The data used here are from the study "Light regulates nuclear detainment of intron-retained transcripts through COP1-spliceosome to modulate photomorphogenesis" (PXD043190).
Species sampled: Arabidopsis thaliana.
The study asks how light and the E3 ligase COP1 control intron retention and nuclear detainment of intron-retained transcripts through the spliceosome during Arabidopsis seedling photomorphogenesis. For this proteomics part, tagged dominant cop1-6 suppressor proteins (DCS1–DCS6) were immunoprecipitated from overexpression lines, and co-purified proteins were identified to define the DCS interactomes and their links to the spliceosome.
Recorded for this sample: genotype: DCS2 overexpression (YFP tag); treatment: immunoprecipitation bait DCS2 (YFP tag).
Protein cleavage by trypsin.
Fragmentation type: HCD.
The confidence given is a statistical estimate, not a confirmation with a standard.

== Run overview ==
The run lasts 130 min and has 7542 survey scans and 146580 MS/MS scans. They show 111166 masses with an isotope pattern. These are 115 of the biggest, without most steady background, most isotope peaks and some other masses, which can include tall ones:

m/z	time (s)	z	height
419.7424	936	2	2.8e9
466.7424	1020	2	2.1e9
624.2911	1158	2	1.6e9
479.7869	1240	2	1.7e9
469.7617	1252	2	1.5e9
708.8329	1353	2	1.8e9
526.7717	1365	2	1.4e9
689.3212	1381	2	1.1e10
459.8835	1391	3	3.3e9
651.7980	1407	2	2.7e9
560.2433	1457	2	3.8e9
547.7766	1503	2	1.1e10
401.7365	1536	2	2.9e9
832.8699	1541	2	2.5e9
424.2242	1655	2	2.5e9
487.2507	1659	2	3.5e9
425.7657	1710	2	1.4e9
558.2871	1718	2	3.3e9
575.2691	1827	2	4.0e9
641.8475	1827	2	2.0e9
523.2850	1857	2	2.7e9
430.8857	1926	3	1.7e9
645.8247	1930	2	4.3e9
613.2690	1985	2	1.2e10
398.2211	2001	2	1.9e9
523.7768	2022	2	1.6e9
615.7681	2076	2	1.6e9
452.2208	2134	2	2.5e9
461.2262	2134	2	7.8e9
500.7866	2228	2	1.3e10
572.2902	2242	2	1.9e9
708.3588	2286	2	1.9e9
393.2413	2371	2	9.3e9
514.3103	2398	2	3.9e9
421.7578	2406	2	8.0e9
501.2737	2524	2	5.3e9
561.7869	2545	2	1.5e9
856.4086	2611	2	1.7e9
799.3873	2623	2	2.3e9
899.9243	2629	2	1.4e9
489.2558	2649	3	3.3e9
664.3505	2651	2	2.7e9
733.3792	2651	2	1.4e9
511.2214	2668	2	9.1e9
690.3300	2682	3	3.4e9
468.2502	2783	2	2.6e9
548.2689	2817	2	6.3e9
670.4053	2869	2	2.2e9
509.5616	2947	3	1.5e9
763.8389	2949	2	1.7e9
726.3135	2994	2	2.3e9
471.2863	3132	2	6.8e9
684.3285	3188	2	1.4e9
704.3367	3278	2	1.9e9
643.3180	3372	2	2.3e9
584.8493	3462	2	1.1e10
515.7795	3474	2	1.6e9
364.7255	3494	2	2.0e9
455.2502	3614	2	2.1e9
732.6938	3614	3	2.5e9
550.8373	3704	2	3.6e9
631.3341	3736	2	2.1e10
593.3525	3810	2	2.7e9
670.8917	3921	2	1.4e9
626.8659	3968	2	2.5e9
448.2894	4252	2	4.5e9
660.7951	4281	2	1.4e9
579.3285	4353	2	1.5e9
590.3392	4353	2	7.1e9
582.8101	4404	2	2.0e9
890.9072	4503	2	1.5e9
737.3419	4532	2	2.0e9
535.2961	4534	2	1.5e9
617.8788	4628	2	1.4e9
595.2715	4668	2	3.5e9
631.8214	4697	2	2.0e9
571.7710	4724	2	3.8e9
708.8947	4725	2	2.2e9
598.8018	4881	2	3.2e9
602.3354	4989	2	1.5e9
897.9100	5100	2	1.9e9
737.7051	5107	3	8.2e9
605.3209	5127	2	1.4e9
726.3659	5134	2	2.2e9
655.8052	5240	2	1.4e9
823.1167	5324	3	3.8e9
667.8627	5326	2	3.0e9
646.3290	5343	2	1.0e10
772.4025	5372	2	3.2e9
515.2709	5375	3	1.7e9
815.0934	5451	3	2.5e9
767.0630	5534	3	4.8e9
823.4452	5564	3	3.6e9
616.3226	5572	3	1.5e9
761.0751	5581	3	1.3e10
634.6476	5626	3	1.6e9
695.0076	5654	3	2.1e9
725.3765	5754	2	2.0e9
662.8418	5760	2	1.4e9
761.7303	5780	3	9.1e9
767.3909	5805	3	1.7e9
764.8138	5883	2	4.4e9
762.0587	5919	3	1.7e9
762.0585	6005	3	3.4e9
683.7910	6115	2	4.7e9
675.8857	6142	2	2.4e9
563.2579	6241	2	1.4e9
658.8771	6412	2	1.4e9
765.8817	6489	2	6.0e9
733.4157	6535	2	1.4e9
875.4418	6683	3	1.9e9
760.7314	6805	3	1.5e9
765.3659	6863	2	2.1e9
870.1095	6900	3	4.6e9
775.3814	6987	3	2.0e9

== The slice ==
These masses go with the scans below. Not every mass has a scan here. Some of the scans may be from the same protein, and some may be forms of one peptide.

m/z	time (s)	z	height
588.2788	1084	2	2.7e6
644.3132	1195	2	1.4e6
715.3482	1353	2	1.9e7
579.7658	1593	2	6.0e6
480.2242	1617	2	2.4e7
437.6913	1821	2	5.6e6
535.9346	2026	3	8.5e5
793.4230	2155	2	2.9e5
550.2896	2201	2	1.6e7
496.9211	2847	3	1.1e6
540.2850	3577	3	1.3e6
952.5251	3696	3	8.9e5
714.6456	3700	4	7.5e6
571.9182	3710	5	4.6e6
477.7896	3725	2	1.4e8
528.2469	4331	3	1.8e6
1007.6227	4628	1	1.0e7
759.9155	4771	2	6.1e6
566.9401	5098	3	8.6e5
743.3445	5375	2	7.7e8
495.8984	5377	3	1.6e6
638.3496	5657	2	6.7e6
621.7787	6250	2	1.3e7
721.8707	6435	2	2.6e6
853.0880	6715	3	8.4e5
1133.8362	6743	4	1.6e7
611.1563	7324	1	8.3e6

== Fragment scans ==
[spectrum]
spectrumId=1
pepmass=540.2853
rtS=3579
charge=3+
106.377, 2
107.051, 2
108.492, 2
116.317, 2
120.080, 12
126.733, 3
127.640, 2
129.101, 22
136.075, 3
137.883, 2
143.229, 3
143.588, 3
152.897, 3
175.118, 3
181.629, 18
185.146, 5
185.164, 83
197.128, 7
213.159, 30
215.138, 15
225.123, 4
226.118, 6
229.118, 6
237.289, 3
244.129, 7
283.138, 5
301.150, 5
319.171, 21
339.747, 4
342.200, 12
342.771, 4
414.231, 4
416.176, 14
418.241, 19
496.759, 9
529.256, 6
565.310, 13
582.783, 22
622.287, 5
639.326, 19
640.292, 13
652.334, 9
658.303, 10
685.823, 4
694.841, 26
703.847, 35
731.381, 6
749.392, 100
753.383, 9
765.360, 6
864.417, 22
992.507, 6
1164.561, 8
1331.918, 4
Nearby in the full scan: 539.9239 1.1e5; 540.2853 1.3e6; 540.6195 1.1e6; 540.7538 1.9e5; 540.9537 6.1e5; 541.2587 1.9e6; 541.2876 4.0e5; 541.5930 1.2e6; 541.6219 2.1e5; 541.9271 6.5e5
Suggested sequence: LVEIGDKDPSFVGSR, probability 0.99
Peak annotations:
175.12: y(1)
319.17: y(3)
418.24: y(4)
565.31: y(5)
652.33: y(6)
749.39: y(7)
864.42: y(8)
992.51: y(9)
496.76: y(9)++
1164.56: y(11)
582.78: y(11)++
639.33: y(12)++
703.85: y(13)++
753.38: y(14)++
213.16: b(2)
342.20: b(3)
731.38: y(7)-H2O
694.84: y(13)-H2O++
185.16: a(2)
229.12: int VE
244.13: int DK
301.15: int GDK
414.23: int IGDK
416.18: int GDKD
120.08: immonium F

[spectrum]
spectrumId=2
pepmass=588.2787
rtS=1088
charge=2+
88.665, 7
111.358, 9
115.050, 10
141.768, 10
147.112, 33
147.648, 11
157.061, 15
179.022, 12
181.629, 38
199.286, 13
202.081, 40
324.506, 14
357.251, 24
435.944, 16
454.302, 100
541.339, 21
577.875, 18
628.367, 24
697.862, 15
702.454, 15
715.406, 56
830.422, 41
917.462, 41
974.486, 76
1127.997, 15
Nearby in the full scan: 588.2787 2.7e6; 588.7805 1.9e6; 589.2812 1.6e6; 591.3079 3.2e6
Suggested sequence: SNGSDSSSPPIK, probability 0.99
Peak annotations:
147.11: y(1)
357.25: y(3)
454.30: y(4)
541.34: y(5)
628.37: y(6)
715.41: y(7)
830.42: y(8)
917.46: y(9)
974.49: y(10)
202.08: b(2)

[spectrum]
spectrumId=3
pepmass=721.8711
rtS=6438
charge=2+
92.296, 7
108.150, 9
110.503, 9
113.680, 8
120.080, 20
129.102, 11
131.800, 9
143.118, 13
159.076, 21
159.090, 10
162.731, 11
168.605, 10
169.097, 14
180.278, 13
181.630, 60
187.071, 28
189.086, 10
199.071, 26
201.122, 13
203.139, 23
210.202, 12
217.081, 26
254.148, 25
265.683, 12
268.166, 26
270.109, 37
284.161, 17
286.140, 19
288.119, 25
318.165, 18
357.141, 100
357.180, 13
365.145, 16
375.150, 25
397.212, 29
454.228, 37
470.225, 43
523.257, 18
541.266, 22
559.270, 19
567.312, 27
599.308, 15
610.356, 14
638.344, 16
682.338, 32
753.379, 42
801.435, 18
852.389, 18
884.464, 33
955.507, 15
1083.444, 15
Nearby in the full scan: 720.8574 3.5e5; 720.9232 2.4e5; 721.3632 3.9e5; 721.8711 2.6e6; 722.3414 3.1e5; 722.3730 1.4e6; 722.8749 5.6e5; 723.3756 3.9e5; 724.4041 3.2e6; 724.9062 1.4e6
Suggested sequence: DTASIAPAVEGIDAL, probability 0.99
Peak annotations:
203.14: y(2)
318.17: y(3)
884.46: y(9)
955.51: y(10)
217.08: b(2)
288.12: b(3)
375.15: b(4)
559.27: b(6)
599.31: y(6)-H2O
199.07: b(2)-H2O
270.11: b(3)-H2O
357.14: b(4)-H2O
470.23: b(5)-H2O
541.27: b(6)-H2O
189.09: a(2)
268.17: int PAV
286.14: int VEG
454.23: int PAVEG
567.31: int PAVEGI

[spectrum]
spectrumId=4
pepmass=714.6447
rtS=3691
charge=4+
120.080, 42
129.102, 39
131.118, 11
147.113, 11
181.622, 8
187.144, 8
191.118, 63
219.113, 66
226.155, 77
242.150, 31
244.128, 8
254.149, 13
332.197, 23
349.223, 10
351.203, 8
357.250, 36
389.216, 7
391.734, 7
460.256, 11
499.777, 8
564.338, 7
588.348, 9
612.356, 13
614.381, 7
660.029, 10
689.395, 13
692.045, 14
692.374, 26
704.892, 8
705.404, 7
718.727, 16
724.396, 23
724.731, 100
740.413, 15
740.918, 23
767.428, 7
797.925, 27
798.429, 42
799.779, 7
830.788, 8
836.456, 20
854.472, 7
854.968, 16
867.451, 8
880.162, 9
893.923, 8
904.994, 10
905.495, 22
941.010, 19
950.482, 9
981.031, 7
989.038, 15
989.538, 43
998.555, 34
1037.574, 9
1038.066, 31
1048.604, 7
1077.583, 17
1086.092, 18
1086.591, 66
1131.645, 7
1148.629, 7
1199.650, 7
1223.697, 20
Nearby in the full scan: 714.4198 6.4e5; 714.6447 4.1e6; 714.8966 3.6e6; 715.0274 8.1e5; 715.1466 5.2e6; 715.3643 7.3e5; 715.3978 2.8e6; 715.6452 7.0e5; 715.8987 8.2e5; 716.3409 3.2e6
Suggested sequence: AFLQPKPPPATIDANAPKPTGEKEPLK, probability 0.99
Peak annotations:
147.11: y(1)
357.25: y(3)
614.38: y(5)
998.56: y(9)
499.78: y(9)++
1223.70: y(11)
612.36: y(11)++
704.89: y(13)++
740.41: y(14)++
797.93: y(15)++
854.47: y(16)++
904.99: y(17)++
989.04: y(19)++
1037.57: y(20)++
692.05: y(20)+++
1086.09: y(21)++
219.11: b(2)
332.20: b(3)
460.26: b(4)
391.73: b(7)++
1148.63: b(11)
724.40: b(14)++
129.10: y(1)-H2O
1077.58: y(21)-NH3++
191.12: a(2)
389.22: int FLQ
588.35: int PKPPPA
120.08: immonium F
692.37: y(20)+++ isotope
740.92: y(14)++ isotope
798.43: y(15)++ isotope
905.50: y(17)++ isotope

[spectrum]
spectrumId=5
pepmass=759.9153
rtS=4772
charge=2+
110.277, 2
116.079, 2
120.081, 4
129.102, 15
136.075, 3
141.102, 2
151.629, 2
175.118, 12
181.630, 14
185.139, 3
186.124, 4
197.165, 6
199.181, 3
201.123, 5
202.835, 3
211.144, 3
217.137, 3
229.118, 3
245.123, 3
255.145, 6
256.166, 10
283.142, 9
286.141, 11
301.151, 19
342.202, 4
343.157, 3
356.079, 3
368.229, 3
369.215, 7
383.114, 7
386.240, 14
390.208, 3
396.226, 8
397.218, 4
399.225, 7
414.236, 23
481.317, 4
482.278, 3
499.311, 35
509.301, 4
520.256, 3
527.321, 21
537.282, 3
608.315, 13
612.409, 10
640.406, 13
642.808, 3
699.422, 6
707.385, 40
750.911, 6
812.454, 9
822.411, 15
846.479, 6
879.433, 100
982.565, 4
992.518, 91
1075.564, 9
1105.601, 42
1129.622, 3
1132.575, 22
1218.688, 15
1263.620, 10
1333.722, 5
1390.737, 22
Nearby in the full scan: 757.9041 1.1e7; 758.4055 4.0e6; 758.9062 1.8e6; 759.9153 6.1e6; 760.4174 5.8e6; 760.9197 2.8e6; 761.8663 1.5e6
Suggested sequence: KGDLLLGDVAFQSR, probability 0.99
Peak annotations:
175.12: y(1)
390.21: y(3)
537.28: y(4)
608.32: y(5)
707.39: y(6)
822.41: y(7)
879.43: y(8)
992.52: y(9)
1105.60: y(10)
1218.69: y(11)
1333.72: y(12)
1390.74: y(13)
186.12: b(2)
301.15: b(3)
414.24: b(4)
527.32: b(5)
640.41: b(6)
812.45: b(8)
982.57: b(10)
1129.62: b(11)
245.12: y(2)-NH3
520.26: y(4)-NH3
283.14: b(3)-H2O
396.23: b(4)-H2O
386.24: a(4)
612.41: a(6)
750.91: parent-H2O++
201.12: int DL-CO
229.12: int DL
286.14: int GDL
342.20: int DLL
399.23: int GDLL
120.08: immonium F

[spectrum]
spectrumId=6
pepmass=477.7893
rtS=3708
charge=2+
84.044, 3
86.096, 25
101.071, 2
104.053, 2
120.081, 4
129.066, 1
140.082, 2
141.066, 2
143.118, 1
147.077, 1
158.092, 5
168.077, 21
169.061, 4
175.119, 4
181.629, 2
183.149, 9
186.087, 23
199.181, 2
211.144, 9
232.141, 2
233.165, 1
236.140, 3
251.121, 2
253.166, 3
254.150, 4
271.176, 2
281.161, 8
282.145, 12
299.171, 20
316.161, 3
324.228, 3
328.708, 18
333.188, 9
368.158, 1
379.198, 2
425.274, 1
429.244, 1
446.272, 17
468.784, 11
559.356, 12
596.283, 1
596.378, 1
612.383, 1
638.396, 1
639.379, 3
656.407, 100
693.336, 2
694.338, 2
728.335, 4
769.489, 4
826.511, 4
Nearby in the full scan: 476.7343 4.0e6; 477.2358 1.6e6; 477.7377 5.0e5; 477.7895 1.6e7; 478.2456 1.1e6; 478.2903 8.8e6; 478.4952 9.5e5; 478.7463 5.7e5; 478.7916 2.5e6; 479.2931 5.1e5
Suggested sequence: QGIPLITGR, probability 0.99
Peak annotations:
175.12: y(1)
232.14: y(2)
333.19: y(3)
446.27: y(4)
559.36: y(5)
656.41: y(6)
328.71: y(6)++
769.49: y(7)
826.51: y(8)
186.09: b(2)
299.17: b(3)
316.16: y(3)-NH3
429.24: y(4)-NH3
638.40: y(6)-H2O
639.38: y(6)-NH3
168.08: b(2)-H2O
169.06: b(2)-NH3
281.16: b(3)-H2O
282.15: b(3)-NH3
379.20: b(4)-NH3
101.07: a(1)
158.09: a(2)
271.18: a(3)
468.78: parent-H2O++
183.15: int IP-CO
211.14: int IP
324.23: int IPL
425.27: int PLIT
84.04: immonium Q-NH3
86.10: immonium L/I

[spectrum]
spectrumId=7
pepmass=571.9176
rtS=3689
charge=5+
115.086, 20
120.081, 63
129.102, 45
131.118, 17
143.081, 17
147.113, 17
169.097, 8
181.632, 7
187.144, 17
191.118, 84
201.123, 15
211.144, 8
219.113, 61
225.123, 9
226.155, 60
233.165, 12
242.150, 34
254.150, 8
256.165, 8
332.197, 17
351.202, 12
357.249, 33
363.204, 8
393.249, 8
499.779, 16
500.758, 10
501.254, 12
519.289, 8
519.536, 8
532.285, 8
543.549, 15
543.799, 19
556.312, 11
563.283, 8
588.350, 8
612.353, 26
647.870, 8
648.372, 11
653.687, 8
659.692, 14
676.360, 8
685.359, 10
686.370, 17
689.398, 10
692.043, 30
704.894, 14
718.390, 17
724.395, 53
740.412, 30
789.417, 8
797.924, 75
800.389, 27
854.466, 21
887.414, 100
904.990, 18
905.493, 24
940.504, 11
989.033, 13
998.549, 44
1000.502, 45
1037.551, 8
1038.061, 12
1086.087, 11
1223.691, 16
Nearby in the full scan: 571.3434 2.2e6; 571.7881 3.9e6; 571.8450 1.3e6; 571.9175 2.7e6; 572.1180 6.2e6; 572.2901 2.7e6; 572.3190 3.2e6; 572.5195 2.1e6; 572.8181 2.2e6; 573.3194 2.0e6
The same neutral mass as scan 4, in a different charge state and at about the same time. Shared peaks include that scan's y(13)++, y(14)++, y(15)++, y(16)++, y(17)++, y(19)++, y(20)+++ and y(21)++.
Suggested sequence: AFLQPKPPPATIDANAPKPTGEKEPLK, probability 0.99
Peak annotations:
147.11: y(1)
357.25: y(3)
998.55: y(9)
499.78: y(9)++
1223.69: y(11)
612.35: y(11)++
647.87: y(12)++
704.89: y(13)++
740.41: y(14)++
797.92: y(15)++
532.29: y(15)+++
854.47: y(16)++
904.99: y(17)++
940.50: y(18)++
989.03: y(19)++
659.69: y(19)+++
692.04: y(20)+++
1086.09: y(21)++
219.11: b(2)
332.20: b(3)
724.40: b(14)++
129.10: y(1)-H2O
789.42: y(15)-NH3++
191.12: a(2)
169.10: int PA
211.14: int PL
226.16: int PK
242.15: int LQ
363.20: int PPPA
588.35: int PKPPPA
120.08: immonium F
648.37: y(12)++ isotope
905.49: y(17)++ isotope

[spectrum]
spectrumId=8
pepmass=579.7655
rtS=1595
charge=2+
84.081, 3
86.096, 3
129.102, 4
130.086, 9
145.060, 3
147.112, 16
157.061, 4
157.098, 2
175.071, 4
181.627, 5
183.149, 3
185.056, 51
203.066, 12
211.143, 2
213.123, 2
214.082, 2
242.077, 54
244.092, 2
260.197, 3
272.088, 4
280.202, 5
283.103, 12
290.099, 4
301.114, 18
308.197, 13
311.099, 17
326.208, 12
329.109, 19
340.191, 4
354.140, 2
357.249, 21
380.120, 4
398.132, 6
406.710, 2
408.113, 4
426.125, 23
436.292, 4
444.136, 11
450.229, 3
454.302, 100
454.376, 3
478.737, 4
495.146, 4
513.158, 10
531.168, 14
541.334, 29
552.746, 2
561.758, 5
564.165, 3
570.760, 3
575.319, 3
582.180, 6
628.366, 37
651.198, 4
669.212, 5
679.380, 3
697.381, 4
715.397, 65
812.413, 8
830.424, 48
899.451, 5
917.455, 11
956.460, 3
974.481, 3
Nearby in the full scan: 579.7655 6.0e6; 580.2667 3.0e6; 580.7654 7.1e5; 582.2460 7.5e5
Against scan 2, the neutral mass is about 17.03 Da lighter. Recurring here: scan 2's y(3), y(4), y(5), y(6), y(7), y(8), y(9) and y(10). Moved by the same mass: that scan's b(2) to 185.06.
Suggested sequence: SN[-17.0265]GSDSSSPPIK, probability 0.75
Peak annotations:
147.11: y(1)
260.20: y(2)
357.25: y(3)
454.30: y(4)
541.33: y(5)
628.37: y(6)
715.40: y(7)
830.42: y(8)
917.46: y(9)
974.48: y(10)
185.06: b(2)
242.08: b(3)
329.11: b(4)
444.14: b(5)
531.17: b(6)
129.10: y(1)-H2O
130.09: y(1)-NH3
436.29: y(4)-H2O
697.38: y(7)-H2O
812.41: y(8)-H2O
406.71: y(8)-H2O++
899.45: y(9)-H2O
450.23: y(9)-H2O++
956.46: y(10)-H2O
478.74: y(10)-H2O++
311.10: b(4)-H2O
426.13: b(5)-H2O
513.16: b(6)-H2O
157.06: a(2)
214.08: a(3)
301.11: a(4)
570.76: parent-H2O++
145.06: int GS
175.07: int SS
183.15: int PI-CO
203.07: int SD
211.14: int PI
272.09: int SDS-H2O
290.10: int SDS
308.20: int PPI
84.08: immonium K-NH3
86.10: immonium L/I

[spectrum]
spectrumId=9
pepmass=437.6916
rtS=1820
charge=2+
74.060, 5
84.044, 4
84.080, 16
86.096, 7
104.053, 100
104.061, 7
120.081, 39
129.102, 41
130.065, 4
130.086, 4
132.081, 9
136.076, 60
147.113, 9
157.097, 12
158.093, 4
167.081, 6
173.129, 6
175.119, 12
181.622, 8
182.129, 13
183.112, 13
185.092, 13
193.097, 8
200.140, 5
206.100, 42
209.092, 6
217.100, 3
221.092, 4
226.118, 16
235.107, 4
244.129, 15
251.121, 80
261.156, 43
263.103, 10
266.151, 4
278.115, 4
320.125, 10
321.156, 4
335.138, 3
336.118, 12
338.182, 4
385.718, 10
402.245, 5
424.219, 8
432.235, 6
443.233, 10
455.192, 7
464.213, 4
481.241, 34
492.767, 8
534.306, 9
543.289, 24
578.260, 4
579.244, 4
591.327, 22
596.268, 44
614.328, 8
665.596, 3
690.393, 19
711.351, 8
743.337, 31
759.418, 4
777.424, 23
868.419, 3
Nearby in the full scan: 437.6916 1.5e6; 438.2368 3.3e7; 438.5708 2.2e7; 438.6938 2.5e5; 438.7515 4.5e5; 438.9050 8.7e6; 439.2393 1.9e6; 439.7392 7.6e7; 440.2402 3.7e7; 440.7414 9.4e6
Suggested sequence: MFDGYNK, probability 0.99
Peak annotations:
147.11: y(1)
261.16: y(2)
424.22: y(3)
481.24: y(4)
596.27: y(5)
743.34: y(6)
129.10: y(1)-H2O
130.09: y(1)-NH3
244.13: y(2)-NH3
464.21: y(4)-NH3
578.26: y(5)-H2O
579.24: y(5)-NH3
251.12: a(2)
193.10: int GY-CO
221.09: int GY
235.11: int FD-CO
263.10: int FD
278.12: int YN
320.13: int FDG
336.12: int DGY
84.08: immonium K-NH3
104.05: immonium M
120.08: immonium F
136.08: immonium Y

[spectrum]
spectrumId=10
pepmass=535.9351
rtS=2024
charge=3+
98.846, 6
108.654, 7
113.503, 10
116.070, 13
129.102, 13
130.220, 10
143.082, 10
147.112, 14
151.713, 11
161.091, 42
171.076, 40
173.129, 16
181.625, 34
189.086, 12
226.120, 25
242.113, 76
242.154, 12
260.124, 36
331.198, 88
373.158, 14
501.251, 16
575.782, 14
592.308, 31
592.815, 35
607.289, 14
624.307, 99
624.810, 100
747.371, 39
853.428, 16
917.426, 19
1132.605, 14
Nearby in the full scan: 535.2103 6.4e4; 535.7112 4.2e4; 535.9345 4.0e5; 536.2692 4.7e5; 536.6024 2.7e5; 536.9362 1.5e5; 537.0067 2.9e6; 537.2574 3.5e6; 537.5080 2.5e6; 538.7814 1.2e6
Suggested sequence: TSAVPQM[+15.9949]KPGFDPSK, probability 0.99
Peak annotations:
147.11: y(1)
331.20: y(3)
747.37: y(7)
575.78: y(10)++
624.31: y(11)++
189.09: b(2)
260.12: b(3)
129.10: y(1)-H2O
592.31: y(11)-CH4SO++
171.08: b(2)-H2O
242.11: b(3)-H2O
161.09: a(2)
226.12: int PQ
501.25: int PQM[+15.9949]K
592.82: y(11)-CH4SO++ isotope
624.81: y(11)++ isotope

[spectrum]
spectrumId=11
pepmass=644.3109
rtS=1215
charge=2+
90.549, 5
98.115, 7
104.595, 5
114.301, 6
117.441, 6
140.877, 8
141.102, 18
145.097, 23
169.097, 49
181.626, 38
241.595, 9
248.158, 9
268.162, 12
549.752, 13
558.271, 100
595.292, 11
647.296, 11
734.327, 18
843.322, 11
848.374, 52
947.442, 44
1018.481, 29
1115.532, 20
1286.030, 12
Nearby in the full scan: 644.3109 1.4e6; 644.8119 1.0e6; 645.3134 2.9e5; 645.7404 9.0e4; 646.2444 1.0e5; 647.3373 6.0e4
Suggested sequence: TAPAVNSAENADK, probability 0.99
Peak annotations:
647.30: y(6)
734.33: y(7)
848.37: y(8)
947.44: y(9)
1018.48: y(10)
1115.53: y(11)
558.27: y(11)++
549.75: y(11)-NH3++
145.10: a(2)
141.10: int AP-CO
169.10: int AP

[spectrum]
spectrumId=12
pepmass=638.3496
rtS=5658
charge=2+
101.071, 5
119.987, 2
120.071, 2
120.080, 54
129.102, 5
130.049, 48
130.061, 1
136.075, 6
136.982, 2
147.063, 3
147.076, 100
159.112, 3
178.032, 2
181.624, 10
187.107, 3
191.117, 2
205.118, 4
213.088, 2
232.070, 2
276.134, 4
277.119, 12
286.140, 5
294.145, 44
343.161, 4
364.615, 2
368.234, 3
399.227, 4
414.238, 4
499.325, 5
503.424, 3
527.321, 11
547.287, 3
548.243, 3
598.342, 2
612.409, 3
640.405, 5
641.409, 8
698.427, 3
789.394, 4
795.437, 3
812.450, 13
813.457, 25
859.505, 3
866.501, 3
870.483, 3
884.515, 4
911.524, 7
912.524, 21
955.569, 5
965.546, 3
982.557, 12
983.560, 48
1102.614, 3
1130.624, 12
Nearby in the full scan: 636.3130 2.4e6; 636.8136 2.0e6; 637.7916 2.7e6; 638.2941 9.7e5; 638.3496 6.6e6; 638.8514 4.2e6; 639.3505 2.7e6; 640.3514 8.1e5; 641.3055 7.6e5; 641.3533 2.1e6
Relative to scan 5, the neutral mass is about 243.13 Da lighter. Shared peaks include scan 5's b(4), b(5), b(6), b(8) and b(10). Shifted by that mass: scan 5's y(3) to 147.08 (y(1) here), y(4) to 294.15 (y(2) here).
Suggested sequence: KGDLLLGDVAFQ, probability 0.99
Peak annotations:
147.08: y(1)
294.15: y(2)
414.24: b(4)
527.32: b(5)
640.41: b(6)
812.45: b(8)
911.52: b(9)
982.56: b(10)
130.05: y(1)-NH3
276.13: y(2)-H2O
277.12: y(2)-NH3
795.44: b(8)-NH3
965.55: b(10)-NH3
499.33: a(5)
612.41: a(6)
286.14: int GDL
343.16: int GDVA
399.23: int GDLL
101.07: immonium Q
120.08: immonium F

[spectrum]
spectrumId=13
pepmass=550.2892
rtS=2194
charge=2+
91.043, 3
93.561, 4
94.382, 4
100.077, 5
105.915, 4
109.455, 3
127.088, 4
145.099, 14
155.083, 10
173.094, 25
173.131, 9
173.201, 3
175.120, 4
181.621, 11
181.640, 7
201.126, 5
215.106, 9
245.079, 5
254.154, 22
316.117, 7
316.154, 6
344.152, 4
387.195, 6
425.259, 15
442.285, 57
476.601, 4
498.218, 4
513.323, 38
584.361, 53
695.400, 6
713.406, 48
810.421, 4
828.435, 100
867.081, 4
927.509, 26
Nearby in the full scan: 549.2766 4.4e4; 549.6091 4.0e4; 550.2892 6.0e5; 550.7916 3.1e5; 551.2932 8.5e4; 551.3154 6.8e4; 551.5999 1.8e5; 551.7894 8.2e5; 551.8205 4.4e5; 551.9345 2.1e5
Suggested sequence: ATVDEAAPGLR, probability 0.99
Peak annotations:
175.12: y(1)
442.29: y(4)
513.32: y(5)
584.36: y(6)
713.41: y(7)
828.44: y(8)
927.51: y(9)
173.09: b(2)
387.20: b(4)
425.26: y(4)-NH3
695.40: y(7)-H2O
810.42: y(8)-H2O
155.08: b(2)-H2O
254.15: b(3)-H2O
145.10: a(2)
173.13: int TV-CO
201.13: int TV
215.11: int VD
245.08: int DE
316.12: int DEA
316.15: int TVD
344.15: int VDE

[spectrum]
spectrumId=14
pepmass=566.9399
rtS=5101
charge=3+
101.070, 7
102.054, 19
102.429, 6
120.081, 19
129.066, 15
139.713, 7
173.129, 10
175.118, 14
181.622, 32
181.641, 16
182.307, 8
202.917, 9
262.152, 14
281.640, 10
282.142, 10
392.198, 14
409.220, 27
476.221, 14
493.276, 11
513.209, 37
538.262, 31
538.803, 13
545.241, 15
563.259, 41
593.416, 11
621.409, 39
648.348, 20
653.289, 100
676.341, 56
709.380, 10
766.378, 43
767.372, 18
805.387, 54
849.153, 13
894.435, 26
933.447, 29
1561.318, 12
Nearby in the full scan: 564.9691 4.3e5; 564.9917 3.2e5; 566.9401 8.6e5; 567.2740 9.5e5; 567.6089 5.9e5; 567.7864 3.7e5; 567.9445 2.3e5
Suggested sequence: GRFDSLEQLDEFSR, probability 0.99
Peak annotations:
175.12: y(1)
262.15: y(2)
409.22: y(3)
538.26: y(4)
653.29: y(5)
766.38: y(6)
894.44: y(7)
476.22: b(4)
563.26: b(5)
676.34: b(6)
805.39: b(7)
933.45: b(8)
392.20: y(3)-NH3
545.24: b(5)-H2O
648.35: a(6)
101.07: immonium Q
102.05: immonium E
120.08: immonium F

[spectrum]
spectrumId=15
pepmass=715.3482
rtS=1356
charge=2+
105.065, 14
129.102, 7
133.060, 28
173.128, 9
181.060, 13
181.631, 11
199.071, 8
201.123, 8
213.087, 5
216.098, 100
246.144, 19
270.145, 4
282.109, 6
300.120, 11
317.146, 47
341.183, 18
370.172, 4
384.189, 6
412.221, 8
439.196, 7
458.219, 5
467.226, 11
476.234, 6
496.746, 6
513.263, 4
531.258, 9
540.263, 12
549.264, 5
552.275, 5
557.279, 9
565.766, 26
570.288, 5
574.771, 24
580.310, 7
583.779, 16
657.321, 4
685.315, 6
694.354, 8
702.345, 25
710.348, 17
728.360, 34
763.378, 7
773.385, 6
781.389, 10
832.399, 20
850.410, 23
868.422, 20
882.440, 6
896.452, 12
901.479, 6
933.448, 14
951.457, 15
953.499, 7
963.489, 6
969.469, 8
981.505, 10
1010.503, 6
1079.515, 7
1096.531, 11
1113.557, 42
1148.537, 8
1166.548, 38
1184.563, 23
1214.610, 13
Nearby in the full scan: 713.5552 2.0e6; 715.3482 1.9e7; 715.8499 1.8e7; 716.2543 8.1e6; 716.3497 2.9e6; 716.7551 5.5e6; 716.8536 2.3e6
Suggested sequence: SQTPDKAPAGGSSIN, probability 0.99
Peak annotations:
133.06: y(1)
246.14: y(2)
702.35: y(8)
773.39: y(9)
901.48: y(10)
1113.56: y(12)
557.28: y(12)++
1214.61: y(13)
216.10: b(2)
317.15: b(3)
657.32: b(6)
728.36: b(7)
896.45: b(9)
1010.50: b(11)
549.26: b(12)++
1184.56: b(13)
685.32: y(8)-NH3
1096.53: y(12)-NH3
199.07: b(2)-NH3
300.12: b(3)-NH3
710.35: b(7)-H2O
496.75: b(11)-H2O++
1079.52: b(12)-H2O
540.26: b(12)-H2O++
1166.55: b(13)-H2O
583.78: b(13)-H2O++
173.13: int SI-CO
201.12: int SI
213.09: int PD
341.18: int PDK
370.17: int PAGGS
412.22: int PDKA
580.31: int PDKAPA

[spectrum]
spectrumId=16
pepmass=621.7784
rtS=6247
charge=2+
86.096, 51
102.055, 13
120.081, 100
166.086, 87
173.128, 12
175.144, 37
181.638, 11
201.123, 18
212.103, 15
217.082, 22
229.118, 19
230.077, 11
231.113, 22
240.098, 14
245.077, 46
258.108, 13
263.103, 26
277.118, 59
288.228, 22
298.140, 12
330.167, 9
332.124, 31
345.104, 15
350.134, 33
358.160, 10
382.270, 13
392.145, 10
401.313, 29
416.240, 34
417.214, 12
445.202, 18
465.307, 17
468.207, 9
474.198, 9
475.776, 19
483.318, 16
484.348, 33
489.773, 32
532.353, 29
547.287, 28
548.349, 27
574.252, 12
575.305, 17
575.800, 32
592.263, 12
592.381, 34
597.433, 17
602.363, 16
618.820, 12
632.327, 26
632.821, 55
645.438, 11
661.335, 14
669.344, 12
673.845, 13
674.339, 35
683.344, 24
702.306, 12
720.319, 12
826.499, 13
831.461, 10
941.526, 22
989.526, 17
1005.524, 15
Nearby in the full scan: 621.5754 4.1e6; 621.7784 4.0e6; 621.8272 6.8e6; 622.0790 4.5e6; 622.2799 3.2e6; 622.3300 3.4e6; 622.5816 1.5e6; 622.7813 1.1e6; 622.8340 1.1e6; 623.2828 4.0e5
Suggested sequence: FDSLEQLDEF, probability 0.99
Peak annotations:
166.09: y(1)
263.10: b(2)
350.13: b(3)
592.26: b(5)
720.32: b(6)
277.12: y(2)-H2O
392.15: y(3)-H2O
332.12: b(3)-H2O
574.25: b(5)-H2O
702.31: b(6)-H2O
330.17: int SLE
358.16: int LDE
86.10: immonium L/I
102.06: immonium E
120.08: immonium F

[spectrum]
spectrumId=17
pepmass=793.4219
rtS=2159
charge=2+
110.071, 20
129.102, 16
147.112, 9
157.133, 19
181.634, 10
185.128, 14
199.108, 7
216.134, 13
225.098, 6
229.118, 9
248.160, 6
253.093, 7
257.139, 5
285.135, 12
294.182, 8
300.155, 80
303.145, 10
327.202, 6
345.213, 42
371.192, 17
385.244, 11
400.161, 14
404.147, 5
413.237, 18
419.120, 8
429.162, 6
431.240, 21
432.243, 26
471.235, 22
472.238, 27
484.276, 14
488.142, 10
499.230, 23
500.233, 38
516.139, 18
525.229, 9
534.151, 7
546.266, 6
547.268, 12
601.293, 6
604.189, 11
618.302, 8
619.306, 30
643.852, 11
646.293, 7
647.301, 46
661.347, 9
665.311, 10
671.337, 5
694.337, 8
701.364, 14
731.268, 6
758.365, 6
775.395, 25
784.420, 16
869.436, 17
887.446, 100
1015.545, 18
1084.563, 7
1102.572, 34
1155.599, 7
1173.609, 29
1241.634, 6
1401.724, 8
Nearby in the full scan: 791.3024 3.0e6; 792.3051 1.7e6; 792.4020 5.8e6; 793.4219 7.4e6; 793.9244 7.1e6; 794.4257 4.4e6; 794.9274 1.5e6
Suggested sequence: ALDLASKPEGTGTPTK, probability 0.99
Peak annotations:
147.11: y(1)
248.16: y(2)
345.21: y(3)
661.35: y(7)
887.45: y(9)
1015.55: y(10)
1102.57: y(11)
1173.61: y(12)
643.85: y(13)++
1401.72: y(14)
701.36: y(14)++
185.13: b(2)
300.16: b(3)
413.24: b(4)
484.28: b(5)
1241.63: b(13)
129.10: y(1)-H2O
327.20: y(3)-H2O
869.44: y(9)-H2O
1084.56: y(11)-H2O
1155.60: y(12)-H2O
157.13: a(2)
385.24: a(4)
784.42: parent-H2O++
199.11: int TP
216.13: int SK
229.12: int LD

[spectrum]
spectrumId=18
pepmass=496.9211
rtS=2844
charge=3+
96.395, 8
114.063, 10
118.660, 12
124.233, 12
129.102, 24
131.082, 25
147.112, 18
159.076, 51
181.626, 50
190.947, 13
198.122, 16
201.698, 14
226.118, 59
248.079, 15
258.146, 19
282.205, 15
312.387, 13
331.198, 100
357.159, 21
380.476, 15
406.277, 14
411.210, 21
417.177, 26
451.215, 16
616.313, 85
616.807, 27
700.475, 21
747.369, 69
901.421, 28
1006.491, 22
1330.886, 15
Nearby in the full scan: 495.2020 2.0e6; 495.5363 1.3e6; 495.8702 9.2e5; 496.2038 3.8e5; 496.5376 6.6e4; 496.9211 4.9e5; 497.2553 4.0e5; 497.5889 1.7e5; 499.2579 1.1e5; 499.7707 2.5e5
Compared with scan 10, this peptide measures about 117.04 Da lighter. Shared peaks include scan 10's y(1), y(3) and y(7).
Suggested sequence: SAVPQMKPGFDPSK, probability 0.90
Peak annotations:
147.11: y(1)
331.20: y(3)
747.37: y(7)
1006.49: y(9)
616.31: y(11)++
411.21: y(11)+++
159.08: b(2)
258.15: b(3)
129.10: y(1)-H2O
131.08: a(2)
226.12: int PQ
357.16: int PQM
417.18: int PGFD

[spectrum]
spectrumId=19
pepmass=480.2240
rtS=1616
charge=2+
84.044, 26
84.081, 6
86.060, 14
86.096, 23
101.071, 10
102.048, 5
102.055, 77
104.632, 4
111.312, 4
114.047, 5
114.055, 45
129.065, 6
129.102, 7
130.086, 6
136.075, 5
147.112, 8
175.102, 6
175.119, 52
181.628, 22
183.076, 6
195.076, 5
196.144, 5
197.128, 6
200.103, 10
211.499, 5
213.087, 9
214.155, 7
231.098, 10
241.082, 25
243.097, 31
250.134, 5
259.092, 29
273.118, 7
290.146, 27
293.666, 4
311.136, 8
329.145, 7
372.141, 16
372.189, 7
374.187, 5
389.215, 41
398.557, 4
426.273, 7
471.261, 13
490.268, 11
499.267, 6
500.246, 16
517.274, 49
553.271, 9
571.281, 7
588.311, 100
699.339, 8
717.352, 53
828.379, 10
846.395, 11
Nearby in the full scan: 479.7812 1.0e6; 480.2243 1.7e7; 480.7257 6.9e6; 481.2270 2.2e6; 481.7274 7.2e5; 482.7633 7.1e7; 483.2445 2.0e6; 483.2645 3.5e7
Suggested sequence: [+42.0106]-AEEAQVDR, probability 0.99
Peak annotations:
175.12: y(1)
290.15: y(2)
389.22: y(3)
517.27: y(4)
588.31: y(5)
717.35: y(6)
846.40: y(7)
114.06: b(1)
243.10: b(2)
372.14: b(3)
273.12: y(2)-NH3
372.19: y(3)-NH3
499.27: y(4)-H2O
500.25: y(4)-NH3
250.13: y(4)-H2O++
571.28: y(5)-NH3
699.34: y(6)-H2O
828.38: y(7)-H2O
86.06: a(1)
200.10: int AQ
231.10: int EE-CO
241.08: int EE-H2O
259.09: int EE
311.14: int EAQ-H2O
329.15: int EAQ
84.04: immonium E-H2O
101.07: immonium Q
102.06: immonium E

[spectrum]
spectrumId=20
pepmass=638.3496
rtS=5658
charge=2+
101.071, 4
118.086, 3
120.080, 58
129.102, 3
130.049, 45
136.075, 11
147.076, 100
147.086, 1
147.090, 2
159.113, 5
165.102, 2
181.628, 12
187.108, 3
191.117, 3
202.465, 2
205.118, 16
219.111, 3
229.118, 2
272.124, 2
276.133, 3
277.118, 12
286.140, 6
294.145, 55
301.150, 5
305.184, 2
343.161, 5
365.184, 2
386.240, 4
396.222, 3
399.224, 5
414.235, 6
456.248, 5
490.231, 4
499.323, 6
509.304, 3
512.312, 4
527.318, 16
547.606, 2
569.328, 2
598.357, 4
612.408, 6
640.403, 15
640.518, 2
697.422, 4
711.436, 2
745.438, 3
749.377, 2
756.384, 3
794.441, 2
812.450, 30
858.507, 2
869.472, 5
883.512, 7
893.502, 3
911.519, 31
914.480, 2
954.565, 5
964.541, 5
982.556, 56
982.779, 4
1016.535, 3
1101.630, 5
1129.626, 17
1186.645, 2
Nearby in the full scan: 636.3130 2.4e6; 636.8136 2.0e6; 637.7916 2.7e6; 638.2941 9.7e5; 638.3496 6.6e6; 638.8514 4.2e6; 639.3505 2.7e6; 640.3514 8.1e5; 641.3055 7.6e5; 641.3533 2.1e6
The same precursor as scan 12 and at about the same time. Shared peaks include scan 12's b(4), b(5), b(6), b(8), b(9), b(10), y(1) and y(2).
Suggested sequence: KGDLLLGDVAFQ, probability 0.99
Peak annotations:
147.08: y(1)
294.15: y(2)
365.18: y(3)
749.38: y(7)
301.15: b(3)
414.24: b(4)
527.32: b(5)
640.40: b(6)
697.42: b(7)
812.45: b(8)
911.52: b(9)
982.56: b(10)
1129.63: b(11)
130.05: y(1)-NH3
276.13: y(2)-H2O
277.12: y(2)-NH3
396.22: b(4)-H2O
509.30: b(5)-H2O
794.44: b(8)-H2O
893.50: b(9)-H2O
964.54: b(10)-H2O
386.24: a(4)
499.32: a(5)
612.41: a(6)
954.57: a(10)
1101.63: a(11)
191.12: int AF-CO
219.11: int AF
229.12: int DL
272.12: int GDV
286.14: int GDL
343.16: int GDVA
399.22: int GDLL
101.07: immonium Q
120.08: immonium F

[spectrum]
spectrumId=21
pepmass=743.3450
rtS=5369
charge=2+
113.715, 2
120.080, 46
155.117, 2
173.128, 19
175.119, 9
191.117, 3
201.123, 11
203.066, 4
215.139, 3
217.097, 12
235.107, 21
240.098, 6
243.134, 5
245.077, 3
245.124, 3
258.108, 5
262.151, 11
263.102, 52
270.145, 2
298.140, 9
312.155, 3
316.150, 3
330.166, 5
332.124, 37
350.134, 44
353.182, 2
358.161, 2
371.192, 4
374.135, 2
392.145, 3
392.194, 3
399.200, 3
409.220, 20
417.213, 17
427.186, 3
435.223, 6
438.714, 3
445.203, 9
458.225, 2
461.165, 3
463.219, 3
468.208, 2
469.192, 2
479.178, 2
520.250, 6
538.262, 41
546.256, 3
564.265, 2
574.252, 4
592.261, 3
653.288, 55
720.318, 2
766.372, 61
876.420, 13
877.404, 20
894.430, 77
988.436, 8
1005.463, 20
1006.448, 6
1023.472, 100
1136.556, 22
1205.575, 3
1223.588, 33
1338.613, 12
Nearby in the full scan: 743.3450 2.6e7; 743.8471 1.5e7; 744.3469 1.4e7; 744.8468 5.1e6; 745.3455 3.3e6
Relative to scan 14, the neutral mass is about 213.12 Da lighter. Recurring here: scan 14's y(1), y(2), y(3), y(4), y(5), y(6) and y(7). Shifted by that mass: that scan's b(4) to 263.10 (b(2) here), b(5) to 350.13 (b(3) here), b(6) to 463.22 (b(4) here), b(7) to 592.26 (b(5) here), b(8) to 720.32 (b(6) here).
Suggested sequence: FDSLEQLDEFSR, probability 0.99
Peak annotations:
175.12: y(1)
262.15: y(2)
409.22: y(3)
538.26: y(4)
653.29: y(5)
766.37: y(6)
894.43: y(7)
1023.47: y(8)
1136.56: y(9)
1223.59: y(10)
1338.61: y(11)
263.10: b(2)
350.13: b(3)
463.22: b(4)
592.26: b(5)
720.32: b(6)
245.12: y(2)-NH3
392.19: y(3)-NH3
520.25: y(4)-H2O
876.42: y(7)-H2O
877.40: y(7)-NH3
438.71: y(7)-H2O++
1005.46: y(8)-H2O
1006.45: y(8)-NH3
1205.58: y(10)-H2O
332.12: b(3)-H2O
445.20: b(4)-H2O
574.25: b(5)-H2O
235.11: a(2)
435.22: a(4)
564.27: a(5)
173.13: int SL-CO
201.12: int SL
203.07: int DS
215.14: int LE-CO
240.10: int EQ-H2O
243.13: int LE
245.08: int DE
258.11: int EQ
298.14: int DSL-H2O
312.16: int SLE-H2O
316.15: int DSL
330.17: int SLE
353.18: int LEQ-H2O
358.16: int LDE
371.19: int LEQ
374.14: int DEF-H2O
392.15: int DEF
458.23: int SLEQ
479.18: int DEFS
120.08: immonium F

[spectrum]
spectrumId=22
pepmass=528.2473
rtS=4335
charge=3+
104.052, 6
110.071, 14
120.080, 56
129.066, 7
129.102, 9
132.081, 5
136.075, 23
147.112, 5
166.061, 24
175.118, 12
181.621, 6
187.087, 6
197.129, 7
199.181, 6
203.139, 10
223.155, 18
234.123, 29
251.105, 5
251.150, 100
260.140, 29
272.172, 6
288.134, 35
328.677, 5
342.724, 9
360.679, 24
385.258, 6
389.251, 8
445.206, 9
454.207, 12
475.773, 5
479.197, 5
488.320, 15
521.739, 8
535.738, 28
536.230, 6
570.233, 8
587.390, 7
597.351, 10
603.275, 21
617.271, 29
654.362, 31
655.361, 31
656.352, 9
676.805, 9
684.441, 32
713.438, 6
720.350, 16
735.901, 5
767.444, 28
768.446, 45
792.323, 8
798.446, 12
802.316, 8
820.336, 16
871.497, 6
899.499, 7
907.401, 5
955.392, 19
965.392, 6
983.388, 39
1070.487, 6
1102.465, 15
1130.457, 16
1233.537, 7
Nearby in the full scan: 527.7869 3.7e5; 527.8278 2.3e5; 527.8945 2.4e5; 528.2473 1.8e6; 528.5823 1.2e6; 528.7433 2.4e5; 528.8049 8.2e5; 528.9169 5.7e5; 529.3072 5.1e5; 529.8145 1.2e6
Suggested sequence: LHPGYDHSYYFIA, probability 0.70
Peak annotations:
203.14: y(2)
251.15: b(2)
907.40: b(8)
454.21: b(8)++
535.74: b(9)++
1233.54: b(10)
617.27: b(10)++
445.21: b(8)-H2O++
223.16: a(2)
570.23: int PGYDH
110.07: immonium H
120.08: immonium F
136.08: immonium Y

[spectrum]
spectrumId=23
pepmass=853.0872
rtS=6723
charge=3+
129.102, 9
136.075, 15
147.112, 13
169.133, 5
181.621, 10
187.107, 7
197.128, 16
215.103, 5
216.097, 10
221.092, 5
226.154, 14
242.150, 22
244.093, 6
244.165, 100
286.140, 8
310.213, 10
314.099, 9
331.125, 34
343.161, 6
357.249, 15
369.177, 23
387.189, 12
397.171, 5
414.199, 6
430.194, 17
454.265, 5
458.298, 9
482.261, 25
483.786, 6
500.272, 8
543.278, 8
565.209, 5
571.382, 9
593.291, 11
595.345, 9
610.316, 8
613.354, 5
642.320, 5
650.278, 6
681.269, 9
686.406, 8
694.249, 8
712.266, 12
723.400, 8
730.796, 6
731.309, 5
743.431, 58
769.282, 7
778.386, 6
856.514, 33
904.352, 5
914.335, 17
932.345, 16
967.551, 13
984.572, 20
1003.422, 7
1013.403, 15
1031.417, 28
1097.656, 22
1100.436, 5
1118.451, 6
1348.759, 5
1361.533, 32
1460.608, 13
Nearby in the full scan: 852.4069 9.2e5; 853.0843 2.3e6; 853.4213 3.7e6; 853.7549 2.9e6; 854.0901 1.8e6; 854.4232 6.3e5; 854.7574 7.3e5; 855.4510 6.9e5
Suggested sequence: unknown

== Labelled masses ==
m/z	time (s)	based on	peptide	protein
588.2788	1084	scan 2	SNGSDSSSPPIK	Uncharacterized protein (A0A384KXG3)
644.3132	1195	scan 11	TAPAVNSAENADK	At3g48380
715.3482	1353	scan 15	SQTPDKAPAGGSSIN	CHLG
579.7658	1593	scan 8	SN[-17.0265]GSDSSSPPIK (uncertain)	Uncharacterized protein (A0A384KXG3), if the peptide is right
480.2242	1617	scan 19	[+42.0106]-AEEAQVDR	Uncharacterized protein (A0A384KXG3)
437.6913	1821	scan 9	MFDGYNK	SFGH
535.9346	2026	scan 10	TSAVPQM[+15.9949]KPGFDPSK	At2g37660
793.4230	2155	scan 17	ALDLASKPEGTGTPTK	At2g37660
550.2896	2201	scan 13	ATVDEAAPGLR	VDAC1
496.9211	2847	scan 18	SAVPQMKPGFDPSK	At2g37660
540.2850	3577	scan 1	LVEIGDKDPSFVGSR	At3g48380
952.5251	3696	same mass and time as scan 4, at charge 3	AFLQPKPPPATIDANAPKPTGEKEPLK	Uncharacterized protein (A0A384KXG3)
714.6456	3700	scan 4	AFLQPKPPPATIDANAPKPTGEKEPLK	Uncharacterized protein (A0A384KXG3)
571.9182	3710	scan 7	AFLQPKPPPATIDANAPKPTGEKEPLK	Uncharacterized protein (A0A384KXG3)
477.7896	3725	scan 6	QGIPLITGR	psbE
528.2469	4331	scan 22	LHPGYDHSYYFIA (uncertain)	SFGH, if the peptide is right
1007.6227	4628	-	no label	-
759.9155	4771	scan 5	KGDLLLGDVAFQSR	VDAC1
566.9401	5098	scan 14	GRFDSLEQLDEFSR	psbE
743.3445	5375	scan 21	FDSLEQLDEFSR	psbE
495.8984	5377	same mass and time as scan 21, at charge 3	FDSLEQLDEFSR	psbE
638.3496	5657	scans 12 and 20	KGDLLLGDVAFQ	VDAC1
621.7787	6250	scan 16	FDSLEQLDEF	psbE
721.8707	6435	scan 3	DTASIAPAVEGIDAL	At2g37660
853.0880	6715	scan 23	no label	-
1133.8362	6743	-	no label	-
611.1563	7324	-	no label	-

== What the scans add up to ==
- Scans 1 and 11: 2 peptides of Probable Ufm1-specific protease (At3g48380, Q9STL8). These scans cover residues 259-271 and 504-518 of its 645 residues.
- Scans 2, 4, 7 and 19: 3 peptides of Uncharacterized protein (AXX17_At3g46660, A0A384KXG3). These scans cover residues 2-21 and 31-57 of its 145 residues. Scan 8 may belong here too.
- Scans 3, 10, 17 and 18: 4 peptides of Uncharacterized protein At2g37660, chloroplastic (At2g37660, O80934). These scans cover residues 131-145, 149-163 and 297-312 of its 325 residues.
- Scans 5, 12, 13 and 20: 3 peptides of Mitochondrial outer membrane protein porin 1 (VDAC1, Q9SRH5). These scans cover residues 48-61 and 81-91 of its 276 residues.
- Scans 6, 14, 16 and 21: 4 peptides of Cytochrome b559 subunit alpha (psbE, P56779). These scans cover residues 61-81 of its 83 residues.